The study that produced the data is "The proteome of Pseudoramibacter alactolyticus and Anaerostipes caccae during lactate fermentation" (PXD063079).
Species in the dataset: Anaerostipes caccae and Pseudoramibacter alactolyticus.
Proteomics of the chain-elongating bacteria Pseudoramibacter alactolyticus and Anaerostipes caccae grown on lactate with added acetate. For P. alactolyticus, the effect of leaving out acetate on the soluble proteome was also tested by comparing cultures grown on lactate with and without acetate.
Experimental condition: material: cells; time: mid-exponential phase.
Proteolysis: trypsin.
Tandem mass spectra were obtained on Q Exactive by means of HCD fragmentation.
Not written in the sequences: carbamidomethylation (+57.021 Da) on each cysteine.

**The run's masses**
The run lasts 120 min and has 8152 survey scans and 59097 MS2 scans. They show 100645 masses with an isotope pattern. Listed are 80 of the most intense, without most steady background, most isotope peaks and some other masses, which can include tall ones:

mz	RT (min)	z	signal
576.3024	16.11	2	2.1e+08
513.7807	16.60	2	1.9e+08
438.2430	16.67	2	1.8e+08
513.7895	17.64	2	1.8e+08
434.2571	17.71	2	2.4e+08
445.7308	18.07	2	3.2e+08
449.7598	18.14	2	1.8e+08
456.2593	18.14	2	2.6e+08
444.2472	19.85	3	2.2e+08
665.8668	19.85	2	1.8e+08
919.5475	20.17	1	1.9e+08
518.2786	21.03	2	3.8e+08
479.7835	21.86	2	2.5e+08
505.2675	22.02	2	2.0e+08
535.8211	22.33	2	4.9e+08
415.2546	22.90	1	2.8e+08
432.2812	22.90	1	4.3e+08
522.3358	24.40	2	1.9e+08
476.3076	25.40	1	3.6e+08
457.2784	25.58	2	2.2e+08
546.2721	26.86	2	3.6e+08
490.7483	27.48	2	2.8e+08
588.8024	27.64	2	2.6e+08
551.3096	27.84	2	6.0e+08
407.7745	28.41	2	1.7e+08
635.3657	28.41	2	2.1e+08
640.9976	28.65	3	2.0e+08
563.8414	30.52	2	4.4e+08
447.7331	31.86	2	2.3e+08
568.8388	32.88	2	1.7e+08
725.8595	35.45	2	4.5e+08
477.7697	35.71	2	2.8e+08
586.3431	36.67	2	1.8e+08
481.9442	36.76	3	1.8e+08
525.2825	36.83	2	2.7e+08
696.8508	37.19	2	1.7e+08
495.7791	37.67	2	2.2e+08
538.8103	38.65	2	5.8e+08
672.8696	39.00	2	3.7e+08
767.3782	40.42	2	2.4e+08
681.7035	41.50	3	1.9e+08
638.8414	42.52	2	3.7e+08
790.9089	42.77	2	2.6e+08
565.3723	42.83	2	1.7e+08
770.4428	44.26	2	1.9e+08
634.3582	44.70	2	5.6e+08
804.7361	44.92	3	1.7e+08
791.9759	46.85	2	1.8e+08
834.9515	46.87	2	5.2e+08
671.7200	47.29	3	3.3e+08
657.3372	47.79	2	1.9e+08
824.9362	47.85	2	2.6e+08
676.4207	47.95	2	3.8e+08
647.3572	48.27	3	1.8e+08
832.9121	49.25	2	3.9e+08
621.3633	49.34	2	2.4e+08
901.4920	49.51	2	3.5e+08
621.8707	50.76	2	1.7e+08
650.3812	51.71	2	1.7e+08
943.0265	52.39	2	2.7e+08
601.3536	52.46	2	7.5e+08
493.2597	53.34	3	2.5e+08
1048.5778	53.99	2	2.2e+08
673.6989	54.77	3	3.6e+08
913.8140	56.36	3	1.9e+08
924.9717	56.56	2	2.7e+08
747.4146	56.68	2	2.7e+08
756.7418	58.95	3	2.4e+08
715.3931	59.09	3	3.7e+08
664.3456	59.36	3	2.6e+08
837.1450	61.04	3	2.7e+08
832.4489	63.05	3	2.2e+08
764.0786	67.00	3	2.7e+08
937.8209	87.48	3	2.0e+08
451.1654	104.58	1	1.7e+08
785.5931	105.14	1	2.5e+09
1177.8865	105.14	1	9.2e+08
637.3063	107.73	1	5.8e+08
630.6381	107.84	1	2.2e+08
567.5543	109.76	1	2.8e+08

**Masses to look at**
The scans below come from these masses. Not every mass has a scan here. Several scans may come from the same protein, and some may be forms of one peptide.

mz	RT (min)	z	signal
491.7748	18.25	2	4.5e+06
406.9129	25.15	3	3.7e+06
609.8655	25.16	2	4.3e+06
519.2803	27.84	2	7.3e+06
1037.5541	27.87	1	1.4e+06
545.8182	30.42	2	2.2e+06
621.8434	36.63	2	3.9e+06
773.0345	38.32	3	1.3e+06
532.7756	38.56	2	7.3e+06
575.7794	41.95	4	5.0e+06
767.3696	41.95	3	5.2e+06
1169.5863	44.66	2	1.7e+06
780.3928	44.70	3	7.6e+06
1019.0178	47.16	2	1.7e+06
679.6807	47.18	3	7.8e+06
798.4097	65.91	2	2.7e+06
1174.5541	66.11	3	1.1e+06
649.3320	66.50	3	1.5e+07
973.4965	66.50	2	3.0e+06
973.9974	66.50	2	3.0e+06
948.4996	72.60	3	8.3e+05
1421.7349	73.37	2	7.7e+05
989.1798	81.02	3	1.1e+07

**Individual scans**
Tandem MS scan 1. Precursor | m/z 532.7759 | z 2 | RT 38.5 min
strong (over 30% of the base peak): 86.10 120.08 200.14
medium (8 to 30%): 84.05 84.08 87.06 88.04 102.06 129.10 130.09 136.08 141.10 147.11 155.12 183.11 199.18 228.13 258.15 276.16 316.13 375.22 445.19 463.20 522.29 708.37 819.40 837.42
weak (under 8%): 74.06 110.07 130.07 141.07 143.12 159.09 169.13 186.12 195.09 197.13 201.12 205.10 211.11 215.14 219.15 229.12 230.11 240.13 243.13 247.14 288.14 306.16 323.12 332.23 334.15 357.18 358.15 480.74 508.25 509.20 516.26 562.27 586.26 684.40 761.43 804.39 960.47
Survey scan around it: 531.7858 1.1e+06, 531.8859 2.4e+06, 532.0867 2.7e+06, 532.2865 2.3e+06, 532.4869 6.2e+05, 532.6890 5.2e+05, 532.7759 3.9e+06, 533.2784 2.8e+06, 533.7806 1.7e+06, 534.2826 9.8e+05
Explained peaks: imm(E-H2O) 84.05; imm(K-NH3) 84.08; imm(L/I) 86.10; a1 87.06; imm(E) 102.06; imm(F) 120.08; y1-H2O 129.10; y1-NH3 130.09; y1 147.11; imm(W) 159.09; a2 200.14; internal-VE-CO 201.12; b2-NH3 211.11; internal-IE-CO 215.14; internal-FV-CO 219.15; b2 228.13; internal-VE 229.12; internal-IE 243.13; internal-FV 247.14; y2-H2O 258.15; y2 276.16; internal-EW-CO 288.14; internal-WF-CO 306.16; internal-EW 316.13; internal-WF 334.15; b3 357.18; y3 375.22; internal-EWF-H2O 445.19; internal-EWF 463.20; y4 522.29; internal-EWFV 562.27; y5 708.37; y6-H2O 819.40; y6 837.42
Suggested sequence: NIEWFVEK
Chance of being right: 99%

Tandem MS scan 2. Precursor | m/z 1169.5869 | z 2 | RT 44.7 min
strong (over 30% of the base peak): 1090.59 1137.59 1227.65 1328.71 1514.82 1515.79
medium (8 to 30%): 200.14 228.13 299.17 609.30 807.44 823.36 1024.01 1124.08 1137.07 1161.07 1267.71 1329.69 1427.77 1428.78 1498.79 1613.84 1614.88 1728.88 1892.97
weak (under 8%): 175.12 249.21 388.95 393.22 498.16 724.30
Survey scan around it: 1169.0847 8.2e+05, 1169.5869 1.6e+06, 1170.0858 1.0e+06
Explained peaks: y1 175.12; a2 200.14; b2 228.13; b3 299.17; y3 393.22; y5 609.30; b6 724.30; y7 807.44; b7 823.36; y10 1090.59; y11 1227.65; y12 1328.71; y13 1427.77; y13 M+1 1428.78; y14 1514.82; y15 1613.84; b16 1728.88
Suggested sequence: NIAM(+15.99)YDVSVTHPSVVVSEAFR as its M+1 isotope
Chance of being right: 99%

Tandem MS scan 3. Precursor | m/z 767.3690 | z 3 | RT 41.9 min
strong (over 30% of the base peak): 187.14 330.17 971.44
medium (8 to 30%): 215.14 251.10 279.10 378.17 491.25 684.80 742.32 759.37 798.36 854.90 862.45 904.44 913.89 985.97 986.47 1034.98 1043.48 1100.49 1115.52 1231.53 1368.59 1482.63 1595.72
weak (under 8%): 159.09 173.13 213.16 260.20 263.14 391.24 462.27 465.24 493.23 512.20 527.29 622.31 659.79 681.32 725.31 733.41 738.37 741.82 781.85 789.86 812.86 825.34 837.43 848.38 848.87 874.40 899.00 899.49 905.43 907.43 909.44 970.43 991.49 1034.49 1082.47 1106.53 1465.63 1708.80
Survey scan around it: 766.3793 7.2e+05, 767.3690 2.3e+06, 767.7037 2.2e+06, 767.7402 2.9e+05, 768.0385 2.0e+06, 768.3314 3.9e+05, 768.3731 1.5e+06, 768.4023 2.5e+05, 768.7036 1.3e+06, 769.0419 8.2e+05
Explained peaks: a2 187.14; internal-VI 213.16; b2 215.14; internal-DY-CO 251.10; y2 260.20; internal-YV 263.14; internal-DY 279.10; b3 330.17; internal-DYV 378.17; y3 391.24; y4 462.27; a4 465.24; internal-LDYV 491.25; b4 493.23; internal-NHME 512.20; y5 622.31; y11^2+ 684.80; y12^2+ 741.82; y12^2+ M+1 742.32; y6 759.37; y13^2+ 798.36; y14^2+ 854.90; y7 874.40; y15^2+ 904.44; y8 971.44; y16^2+ 985.97; y16^2+ M+1 986.47; y17-NH3^2+ 1034.98; y17^2+ 1043.48; y9-H2O 1082.47; y9 1100.49; y10 1231.53; y11 1368.59; y12 1482.63; y13 1595.72; y14 1708.80
Suggested sequence: TLDYVIINHMEPDHCAMLK
Chance of being right: 99%

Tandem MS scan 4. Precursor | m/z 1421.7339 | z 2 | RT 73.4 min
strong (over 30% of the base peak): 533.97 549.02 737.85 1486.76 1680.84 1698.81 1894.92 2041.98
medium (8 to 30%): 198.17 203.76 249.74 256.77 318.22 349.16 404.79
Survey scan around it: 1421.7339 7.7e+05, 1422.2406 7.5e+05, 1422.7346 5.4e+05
Explained peaks: y13 1486.76; y15-H2O 1680.84; y15 1698.81; y17 1894.92; y18 2041.98
Suggested sequence: LALFENIFPVPN(+0.98)GVSYNSYVLLDEK
Chance of being right: 55%

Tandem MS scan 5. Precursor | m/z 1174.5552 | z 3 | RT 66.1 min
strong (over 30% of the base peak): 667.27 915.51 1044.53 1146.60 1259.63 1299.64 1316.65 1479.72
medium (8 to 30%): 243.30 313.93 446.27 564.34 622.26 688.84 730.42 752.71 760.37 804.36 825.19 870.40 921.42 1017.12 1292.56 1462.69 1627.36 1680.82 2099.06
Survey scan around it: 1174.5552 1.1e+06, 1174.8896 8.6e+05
Explained peaks: y4 446.27; b5 667.27; y7 730.42; y9 915.51; y10 1044.53; y12 1259.63; b11 1292.56; y13-NH3 1299.64; y13 1316.65; y14-NH3 1462.69; y14 1479.72
Suggested sequence: WSTYEPEDQGVMIAYASIYGNTENAANVLASR as its M+1 isotope
Chance of being right: 90%

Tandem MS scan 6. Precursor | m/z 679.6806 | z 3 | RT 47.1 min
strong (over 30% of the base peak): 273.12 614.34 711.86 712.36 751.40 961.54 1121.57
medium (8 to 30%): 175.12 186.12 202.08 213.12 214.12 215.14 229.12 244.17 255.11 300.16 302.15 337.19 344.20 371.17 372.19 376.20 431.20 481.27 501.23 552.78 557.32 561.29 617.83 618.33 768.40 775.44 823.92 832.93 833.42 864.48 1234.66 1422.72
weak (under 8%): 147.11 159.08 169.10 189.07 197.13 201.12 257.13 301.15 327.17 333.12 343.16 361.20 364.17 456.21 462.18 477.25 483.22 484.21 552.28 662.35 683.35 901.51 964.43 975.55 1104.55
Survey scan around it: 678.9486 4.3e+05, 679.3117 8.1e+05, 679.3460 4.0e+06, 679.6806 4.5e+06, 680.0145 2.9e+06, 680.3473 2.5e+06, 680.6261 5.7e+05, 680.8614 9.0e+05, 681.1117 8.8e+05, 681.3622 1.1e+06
Explained peaks: b2 159.08; y1 175.12; internal-NV-CO 186.12; internal-GM 189.07; internal-PV 197.13; internal-VE-CO 201.12; internal-SN 202.08; internal-NV 214.12; internal-VE 229.12; b3-H2O 255.11; b3 273.12; internal-EIG 300.16; internal-SNV 301.15; internal-IGM 302.15; internal-NVE 343.16; a4 344.20; y2 361.20; internal-ICP 371.17; b4 372.19; y6^2+ 376.20; internal-EIGM 431.20; internal-GMIC 462.18; y8^2+ 481.27; b5-H2O 483.22; b5-NH3 484.21; b5 501.23; y9-NH3^2+ 552.78; y4 557.32; y9^2+ 561.29; y5 614.34; y10^2+ 617.83; y10^2+ M+1 618.33; y11^2+ 683.35; y12^2+ 711.86; y12^2+ M+1 712.36; y6 751.40; y13^2+ 768.40; y14-H2O^2+ 823.92; y14^2+ 832.93; y7 864.48; y8 961.54; y9 1121.57; y10 1234.66; y12 1422.72
Suggested sequence: ASNVEIGMICPLHGPVWR as its M+1 isotope
Chance of being right: 99%

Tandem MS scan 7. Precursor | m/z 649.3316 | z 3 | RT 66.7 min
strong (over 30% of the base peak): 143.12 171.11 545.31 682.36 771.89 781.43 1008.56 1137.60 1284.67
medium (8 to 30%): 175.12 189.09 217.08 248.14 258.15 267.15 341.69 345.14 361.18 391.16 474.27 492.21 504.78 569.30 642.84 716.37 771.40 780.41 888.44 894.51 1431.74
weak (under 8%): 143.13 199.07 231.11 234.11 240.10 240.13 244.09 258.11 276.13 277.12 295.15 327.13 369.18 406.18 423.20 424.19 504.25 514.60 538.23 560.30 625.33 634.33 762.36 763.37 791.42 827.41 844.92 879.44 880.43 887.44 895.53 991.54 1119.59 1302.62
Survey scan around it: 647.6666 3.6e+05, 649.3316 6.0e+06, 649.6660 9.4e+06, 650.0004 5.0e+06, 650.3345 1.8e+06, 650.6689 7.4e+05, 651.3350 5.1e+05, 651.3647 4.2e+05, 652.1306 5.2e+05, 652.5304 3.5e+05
Explained peaks: a2 143.12; b2 171.11; y1 175.12; internal-SE-CO 189.09; internal-SE-H2O 199.07; internal-SE 217.08; internal-EQ-H2O 240.10; b3-H2O 240.13; internal-EN 244.09; internal-QF-CO 248.14; internal-EQ 258.11; b3 258.15; internal-FF-CO 267.15; internal-QF 276.13; internal-FE 277.12; internal-FF 295.15; internal-SEQ-H2O 327.13; y6^2+ 341.69; internal-SEQ 345.14; y3 361.18; b4-H2O 369.18; internal-FEN 391.16; internal-FFE-H2O 406.18; internal-QFF 423.20; internal-FFE 424.19; y4 474.27; internal-SEQF 492.21; internal-FENL 504.25; y9^2+ 504.78; internal-FFEN 538.23; y5 545.31; y10-H2O^2+ 560.30; y10^2+ 569.30; y11-NH3^2+ 634.33; y11^2+ 642.84; y6 682.36; y12^2+ 716.37; y13-H2O^2+ 771.40; y13-NH3^2+ 771.89; y13^2+ 780.41; y7 781.43; y14^2+ 844.92; y15-H2O^2+ 879.44; y15^2+ 888.44; y8 894.51; y9-NH3 991.54; y9 1008.56; y10-H2O 1119.59; y10 1137.60; y11 1284.67; y12 1431.74
Suggested sequence: AVSEQFFENLVHALGER
Chance of being right: 99%

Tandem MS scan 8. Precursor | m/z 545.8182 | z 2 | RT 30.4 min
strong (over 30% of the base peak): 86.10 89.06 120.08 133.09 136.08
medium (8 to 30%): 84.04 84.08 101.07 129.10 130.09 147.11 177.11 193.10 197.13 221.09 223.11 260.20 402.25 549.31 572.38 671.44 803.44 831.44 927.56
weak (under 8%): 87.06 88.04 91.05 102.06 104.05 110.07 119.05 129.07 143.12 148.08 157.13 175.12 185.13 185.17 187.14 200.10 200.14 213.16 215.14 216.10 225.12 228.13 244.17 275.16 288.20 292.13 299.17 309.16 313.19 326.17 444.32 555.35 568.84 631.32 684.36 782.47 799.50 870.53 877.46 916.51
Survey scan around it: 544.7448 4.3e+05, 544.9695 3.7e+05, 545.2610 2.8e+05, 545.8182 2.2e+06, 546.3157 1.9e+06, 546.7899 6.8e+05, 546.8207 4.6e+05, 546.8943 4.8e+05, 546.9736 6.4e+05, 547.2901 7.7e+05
Explained peaks: imm(Q-NH3) 84.04; imm(K-NH3) 84.08; imm(L/I) 86.10; imm(Q) 101.07; internal-GA 129.07; y1-H2O 129.10; y1-NH3 130.09; imm(Y) 136.08; y1 147.11; internal-AL-CO 157.13; internal-AL 185.13; a2 193.10; internal-AQ 200.10; internal-QV-CO 200.14; b2 221.09; internal-QV 228.13; y2 260.20; b3 292.13; internal-AQV 299.17; internal-QAL 313.19; y4 444.32; y5-NH3 555.35; y5 572.38; y6 671.44; y7-NH3 782.47; y7 799.50; a8 803.44; b8 831.44; y8 870.53; y9 927.56
Suggested sequence: YGAQVQALLK
Chance of being right: 99%

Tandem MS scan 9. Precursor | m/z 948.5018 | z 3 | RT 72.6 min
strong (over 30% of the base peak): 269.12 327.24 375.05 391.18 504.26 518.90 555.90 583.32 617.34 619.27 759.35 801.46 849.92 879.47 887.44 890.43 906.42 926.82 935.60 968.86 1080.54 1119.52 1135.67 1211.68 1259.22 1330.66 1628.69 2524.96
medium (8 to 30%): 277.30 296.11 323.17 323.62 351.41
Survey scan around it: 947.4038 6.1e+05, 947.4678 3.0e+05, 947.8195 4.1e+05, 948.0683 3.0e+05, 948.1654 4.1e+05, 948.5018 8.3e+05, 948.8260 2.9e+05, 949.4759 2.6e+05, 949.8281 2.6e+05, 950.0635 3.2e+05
Explained peaks: y3 391.18; y4 504.26; y5 617.34; b7 801.46; y7 879.47; y16-NH3^2+ 890.43; y9 1080.54; y11 1330.66
Suggested sequence: LALFENIFPVPNGVSYNSYVLLDEK as its M+2 isotope
Chance of being right: 60%
Alternatives: LALFENIFPVPN(+0.98)GVSYNSYVLLDEK as its M+1 isotope - 30%

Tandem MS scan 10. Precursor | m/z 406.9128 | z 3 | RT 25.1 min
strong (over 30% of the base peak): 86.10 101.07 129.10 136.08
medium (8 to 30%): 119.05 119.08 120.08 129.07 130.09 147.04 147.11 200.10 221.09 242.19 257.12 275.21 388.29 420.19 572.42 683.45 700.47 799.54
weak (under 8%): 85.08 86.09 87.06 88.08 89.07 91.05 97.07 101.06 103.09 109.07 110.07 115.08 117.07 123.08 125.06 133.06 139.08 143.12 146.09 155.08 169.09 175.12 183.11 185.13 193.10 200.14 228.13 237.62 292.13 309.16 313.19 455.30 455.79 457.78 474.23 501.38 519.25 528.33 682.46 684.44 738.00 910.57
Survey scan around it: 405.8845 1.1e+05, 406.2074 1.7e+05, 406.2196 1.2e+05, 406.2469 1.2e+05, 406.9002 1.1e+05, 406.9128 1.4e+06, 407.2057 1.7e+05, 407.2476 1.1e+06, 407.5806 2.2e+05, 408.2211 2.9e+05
Relative to scan 8, this peptide measures about 128.09 Da heavier. The peaks in common include scan 8's b2, b3 and y1. Shifted by that mass: scan 8's y2 to 388.29 (y3 here), y4 to 572.42 (y5 here), y5 to 700.47 (y6 here), y6 to 799.54 (y7 here).
Explained peaks: imm(L/I) 86.10; imm(Q) 101.07; internal-GA 129.07; y1-H2O 129.10; y1-NH3 130.09; imm(Y) 136.08; y1 147.11; internal-AL 185.13; a2 193.10; internal-AQ 200.10; internal-QV-CO 200.14; b2 221.09; internal-QV 228.13; internal-LK 242.19; internal-GAQ 257.12; y2 275.21; b3 292.13; internal-QAL 313.19; y3 388.29; b4 420.19; y8-NH3^2+ 455.79; y4 501.38; b5 519.25; y10^2+ 528.33; y5 572.42; y6-NH3 683.45; y6 700.47; y7 799.54; y8-NH3 910.57
Suggested sequence: YGAQVQALLKK
Chance of being right: 99%

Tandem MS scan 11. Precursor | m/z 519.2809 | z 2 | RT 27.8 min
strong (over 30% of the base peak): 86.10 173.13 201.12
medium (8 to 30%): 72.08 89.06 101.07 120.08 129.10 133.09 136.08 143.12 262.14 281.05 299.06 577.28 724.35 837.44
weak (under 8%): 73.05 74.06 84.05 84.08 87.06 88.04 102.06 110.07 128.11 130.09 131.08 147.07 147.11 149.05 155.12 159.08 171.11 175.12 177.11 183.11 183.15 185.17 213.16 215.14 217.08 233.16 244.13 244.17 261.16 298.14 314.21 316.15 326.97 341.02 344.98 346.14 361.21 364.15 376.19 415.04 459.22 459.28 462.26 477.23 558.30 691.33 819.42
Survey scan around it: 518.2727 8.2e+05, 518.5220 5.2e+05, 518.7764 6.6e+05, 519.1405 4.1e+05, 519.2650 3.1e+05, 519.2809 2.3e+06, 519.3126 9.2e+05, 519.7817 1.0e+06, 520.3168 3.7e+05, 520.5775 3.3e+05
Explained peaks: imm(V) 72.08; a1 74.06; imm(K-NH3) 84.08; imm(L/I) 86.10; imm(D) 88.04; imm(F) 120.08; y1-H2O 129.10; y1-NH3 130.09; y1 147.11; a2 173.13; b2-H2O 183.11; internal-VL-CO 185.17; b2 201.12; internal-VL 213.16; internal-DT 217.08; internal-LF-CO 233.16; y2-H2O 244.13; internal-LF 261.16; y2 262.14; internal-DTV-H2O 298.14; b3 314.21; internal-DTV 316.15; internal-FDT-H2O 346.14; y3 361.21; internal-FDT 364.15; internal-LFD 376.19; y4 462.26; internal-LFDT 477.23; b5-H2O 558.30; y5 577.28; y6 724.35; y7-H2O 819.42; y7 837.44
Suggested sequence: TVLFDTVDK
Chance of being right: 99%

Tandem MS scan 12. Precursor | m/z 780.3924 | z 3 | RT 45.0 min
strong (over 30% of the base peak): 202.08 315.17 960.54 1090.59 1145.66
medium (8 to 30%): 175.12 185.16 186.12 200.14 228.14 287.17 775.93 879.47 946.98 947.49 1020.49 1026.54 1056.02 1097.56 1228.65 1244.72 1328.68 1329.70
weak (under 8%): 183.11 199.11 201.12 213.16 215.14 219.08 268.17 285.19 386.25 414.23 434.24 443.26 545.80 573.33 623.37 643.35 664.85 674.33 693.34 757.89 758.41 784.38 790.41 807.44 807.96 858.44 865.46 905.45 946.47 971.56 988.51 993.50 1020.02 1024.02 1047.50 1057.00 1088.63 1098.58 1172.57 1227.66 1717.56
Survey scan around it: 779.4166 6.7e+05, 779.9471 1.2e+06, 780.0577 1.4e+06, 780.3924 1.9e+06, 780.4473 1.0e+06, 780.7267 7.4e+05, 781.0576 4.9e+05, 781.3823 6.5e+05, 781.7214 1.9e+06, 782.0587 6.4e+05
Explained peaks: y1 175.12; a2 200.14; b2 228.14; y10^2+ 545.80; y12^2+ 664.85; y14^2+ 757.89; y7-NH3 790.41; y7 807.44; y17^2+ 946.47; y17^2+ M+1 946.98; y10 1090.59; y11 1227.66; y11 M+1 1228.65; y12 1328.68
Suggested sequence: NIAM(+15.99)YDVSVTHPSVVVSEAFR as its M+2 isotope
Chance of being right: 90%

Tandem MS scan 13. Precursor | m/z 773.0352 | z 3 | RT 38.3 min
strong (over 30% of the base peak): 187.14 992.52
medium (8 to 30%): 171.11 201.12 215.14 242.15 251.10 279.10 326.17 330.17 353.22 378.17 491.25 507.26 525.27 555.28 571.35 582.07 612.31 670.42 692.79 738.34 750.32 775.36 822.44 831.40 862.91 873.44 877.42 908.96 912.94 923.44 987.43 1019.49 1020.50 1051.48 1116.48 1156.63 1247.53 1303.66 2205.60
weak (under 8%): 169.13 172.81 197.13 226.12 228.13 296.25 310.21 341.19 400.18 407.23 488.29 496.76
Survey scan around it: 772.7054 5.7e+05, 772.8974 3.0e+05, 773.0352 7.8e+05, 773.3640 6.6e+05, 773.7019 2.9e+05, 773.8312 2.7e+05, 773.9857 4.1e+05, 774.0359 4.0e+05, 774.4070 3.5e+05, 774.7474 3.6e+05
Explained peaks: a2 187.14; b2-H2O 197.13; b2 215.14; b3 330.17; internal-DYV 378.17; y3 407.23; internal-LDYV 491.25; y11^2+ 692.79; y6 775.36; b14-NH3^2+ 831.40; y14^2+ 862.91; y8-CH4SO 923.44; y8 987.43; y17-CH4SO^2+ 1019.49; y17^2+ 1051.48; y9 1116.48; y10 1247.53
Suggested sequence: TLDYVIINHMEPDHCAM(+15.99)LK as its M+1 isotope
Chance of being right: 98%

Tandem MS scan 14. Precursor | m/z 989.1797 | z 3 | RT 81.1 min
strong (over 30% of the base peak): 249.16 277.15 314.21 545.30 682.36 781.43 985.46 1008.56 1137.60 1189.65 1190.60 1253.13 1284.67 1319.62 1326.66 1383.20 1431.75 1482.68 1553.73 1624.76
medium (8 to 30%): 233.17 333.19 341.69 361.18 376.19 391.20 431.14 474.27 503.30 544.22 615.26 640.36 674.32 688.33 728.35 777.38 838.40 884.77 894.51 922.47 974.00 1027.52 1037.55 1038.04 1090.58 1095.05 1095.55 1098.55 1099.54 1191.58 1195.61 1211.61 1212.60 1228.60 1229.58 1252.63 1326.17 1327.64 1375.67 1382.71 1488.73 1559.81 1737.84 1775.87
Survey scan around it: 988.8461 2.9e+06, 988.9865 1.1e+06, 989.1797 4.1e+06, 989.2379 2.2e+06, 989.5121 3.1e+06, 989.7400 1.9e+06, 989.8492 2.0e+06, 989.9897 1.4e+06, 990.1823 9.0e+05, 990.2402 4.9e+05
Explained peaks: b3 314.21; y6^2+ 341.69; y3 361.18; internal-LFD 376.19; y4 474.27; y5 545.30; y6 682.36; y7 781.43; y8 894.51; y9 1008.56; b10 1090.58; y19^2+ 1095.05; y19^2+ M+1 1095.55; y10 1137.60; b11 1189.65; y22^2+ 1252.63; y22^2+ M+1 1253.13; y11 1284.67; y23^2+ 1326.17; y23^2+ M+1 1326.66; y24^2+ 1382.71; y24^2+ M+1 1383.20; y12 1431.75; y13 1559.81; y15 1775.87
Suggested sequence: TVLFDTVDKAVSEQFFENLVHALGER as its M+1 isotope
Chance of being right: 99%

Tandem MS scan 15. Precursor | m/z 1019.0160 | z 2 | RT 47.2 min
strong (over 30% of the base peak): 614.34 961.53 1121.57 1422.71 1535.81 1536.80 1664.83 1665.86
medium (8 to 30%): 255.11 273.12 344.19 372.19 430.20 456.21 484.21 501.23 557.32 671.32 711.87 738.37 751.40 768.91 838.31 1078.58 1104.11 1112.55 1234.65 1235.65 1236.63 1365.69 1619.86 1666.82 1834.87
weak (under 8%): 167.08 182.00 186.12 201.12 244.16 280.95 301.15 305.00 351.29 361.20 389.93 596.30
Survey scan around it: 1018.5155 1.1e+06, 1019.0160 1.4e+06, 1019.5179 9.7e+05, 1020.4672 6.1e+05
Explained peaks: b3-H2O 255.11; b3 273.12; internal-SNV 301.15; a4 344.19; y2 361.20; b4 372.19; internal-SNVE 430.20; b5-NH3 484.21; b5 501.23; y4 557.32; b6-H2O 596.30; y5 614.34; y12^2+ 711.87; y6 751.40; y8 961.53; y9 1121.57; y10 1234.65; y10 M+1 1235.65; y11 1365.69; y13 1535.81; y13 M+1 1536.80; y14 1664.83
Suggested sequence: ASNVEIGMICPLHGPVWR as its M+1 isotope
Chance of being right: 99%

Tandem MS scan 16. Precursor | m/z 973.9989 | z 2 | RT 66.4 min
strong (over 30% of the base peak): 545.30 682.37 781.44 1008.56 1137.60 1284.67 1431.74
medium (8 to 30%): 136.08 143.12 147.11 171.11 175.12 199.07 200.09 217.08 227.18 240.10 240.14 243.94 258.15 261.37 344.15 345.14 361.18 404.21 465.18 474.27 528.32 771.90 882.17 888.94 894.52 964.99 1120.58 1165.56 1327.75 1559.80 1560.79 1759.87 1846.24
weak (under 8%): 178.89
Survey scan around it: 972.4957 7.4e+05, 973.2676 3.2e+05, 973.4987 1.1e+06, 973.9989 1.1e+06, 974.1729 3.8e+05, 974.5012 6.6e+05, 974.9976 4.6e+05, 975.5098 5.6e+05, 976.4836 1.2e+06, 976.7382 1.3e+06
Explained peaks: a2 143.12; b2 171.11; y1 175.12; internal-SE-H2O 199.07; internal-SE 217.08; b3-H2O 240.14; b3 258.15; internal-SEQ 345.14; y3 361.18; y4 474.27; y5 545.30; y6 682.37; y13-NH3^2+ 771.90; y7 781.44; y8 894.52; precursor-NH3^2+ 964.99; y9 1008.56; y10-NH3 1120.58; y10 1137.60; b10 1165.56; y11 1284.67; y12 1431.74; y13 1559.80
Suggested sequence: AVSEQFFENLVHALGER as its M+1 isotope
Chance of being right: 98%

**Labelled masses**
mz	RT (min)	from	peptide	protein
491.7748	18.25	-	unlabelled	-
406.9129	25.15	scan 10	YGAQVQALLKK	Metallo-beta-lactamase domain protein (B0MD69)
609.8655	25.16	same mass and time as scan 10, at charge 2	YGAQVQALLKK	Metallo-beta-lactamase domain protein (B0MD69)
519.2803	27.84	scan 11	TVLFDTVDK	Metallo-beta-lactamase domain protein (B0MD69)
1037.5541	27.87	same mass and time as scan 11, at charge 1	TVLFDTVDK	Metallo-beta-lactamase domain protein (B0MD69)
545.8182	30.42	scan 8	YGAQVQALLK	Metallo-beta-lactamase domain protein (B0MD69)
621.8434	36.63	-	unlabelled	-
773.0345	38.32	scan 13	TLDYVIINHMEPDHCAM(+15.99)LK as its M+1 isotope	Metallo-beta-lactamase domain protein (B0MD69)
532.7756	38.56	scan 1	NIEWFVEK	Metallo-beta-lactamase domain protein (B0MD69)
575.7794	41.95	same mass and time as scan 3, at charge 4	TLDYVIINHMEPDHCAMLK	Metallo-beta-lactamase domain protein (B0MD69)
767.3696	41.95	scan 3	TLDYVIINHMEPDHCAMLK	Metallo-beta-lactamase domain protein (B0MD69)
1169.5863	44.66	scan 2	NIAM(+15.99)YDVSVTHPSVVVSEAFR as its M+1 isotope	Metallo-beta-lactamase domain protein (B0MD69)
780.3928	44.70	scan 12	NIAM(+15.99)YDVSVTHPSVVVSEAFR as its M+2 isotope	Metallo-beta-lactamase domain protein (B0MD69)
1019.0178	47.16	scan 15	ASNVEIGMICPLHGPVWR as its M+1 isotope	Metallo-beta-lactamase domain protein (B0MD69)
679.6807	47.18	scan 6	ASNVEIGMICPLHGPVWR as its M+1 isotope	Metallo-beta-lactamase domain protein (B0MD69)
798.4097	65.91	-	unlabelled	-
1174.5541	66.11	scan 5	WSTYEPEDQGVMIAYASIYGNTENAANVLASR as its M+1 isotope	Metallo-beta-lactamase domain protein (B0MD69)
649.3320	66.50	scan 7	AVSEQFFENLVHALGER	Metallo-beta-lactamase domain protein (B0MD69)
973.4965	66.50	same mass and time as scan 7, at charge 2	AVSEQFFENLVHALGER	Metallo-beta-lactamase domain protein (B0MD69)
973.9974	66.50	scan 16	AVSEQFFENLVHALGER as its M+1 isotope	Metallo-beta-lactamase domain protein (B0MD69)
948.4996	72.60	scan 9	LALFENIFPVPNGVSYNSYVLLDEK as its M+2 isotope (uncertain)	Metallo-beta-lactamase domain protein (B0MD69)
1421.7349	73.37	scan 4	LALFENIFPVPN(+0.98)GVSYNSYVLLDEK (uncertain)	Metallo-beta-lactamase domain protein (B0MD69), if the peptide is right
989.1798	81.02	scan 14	TVLFDTVDKAVSEQFFENLVHALGER as its M+1 isotope	Metallo-beta-lactamase domain protein (B0MD69)

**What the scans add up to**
- Scans 1, 2, 3, 5, 6, 7, 8, 9, 10, 11, 12, 13, 14, 15 and 16: 11 peptides of Metallo-beta-lactamase domain protein (ANACAC_01512, B0MD69, Anaerostipes caccae). These scans cover residues 21-90, 203-231, 233-240, 244-275 and 283-303 of its 398 residues. Scan 4 may belong here too.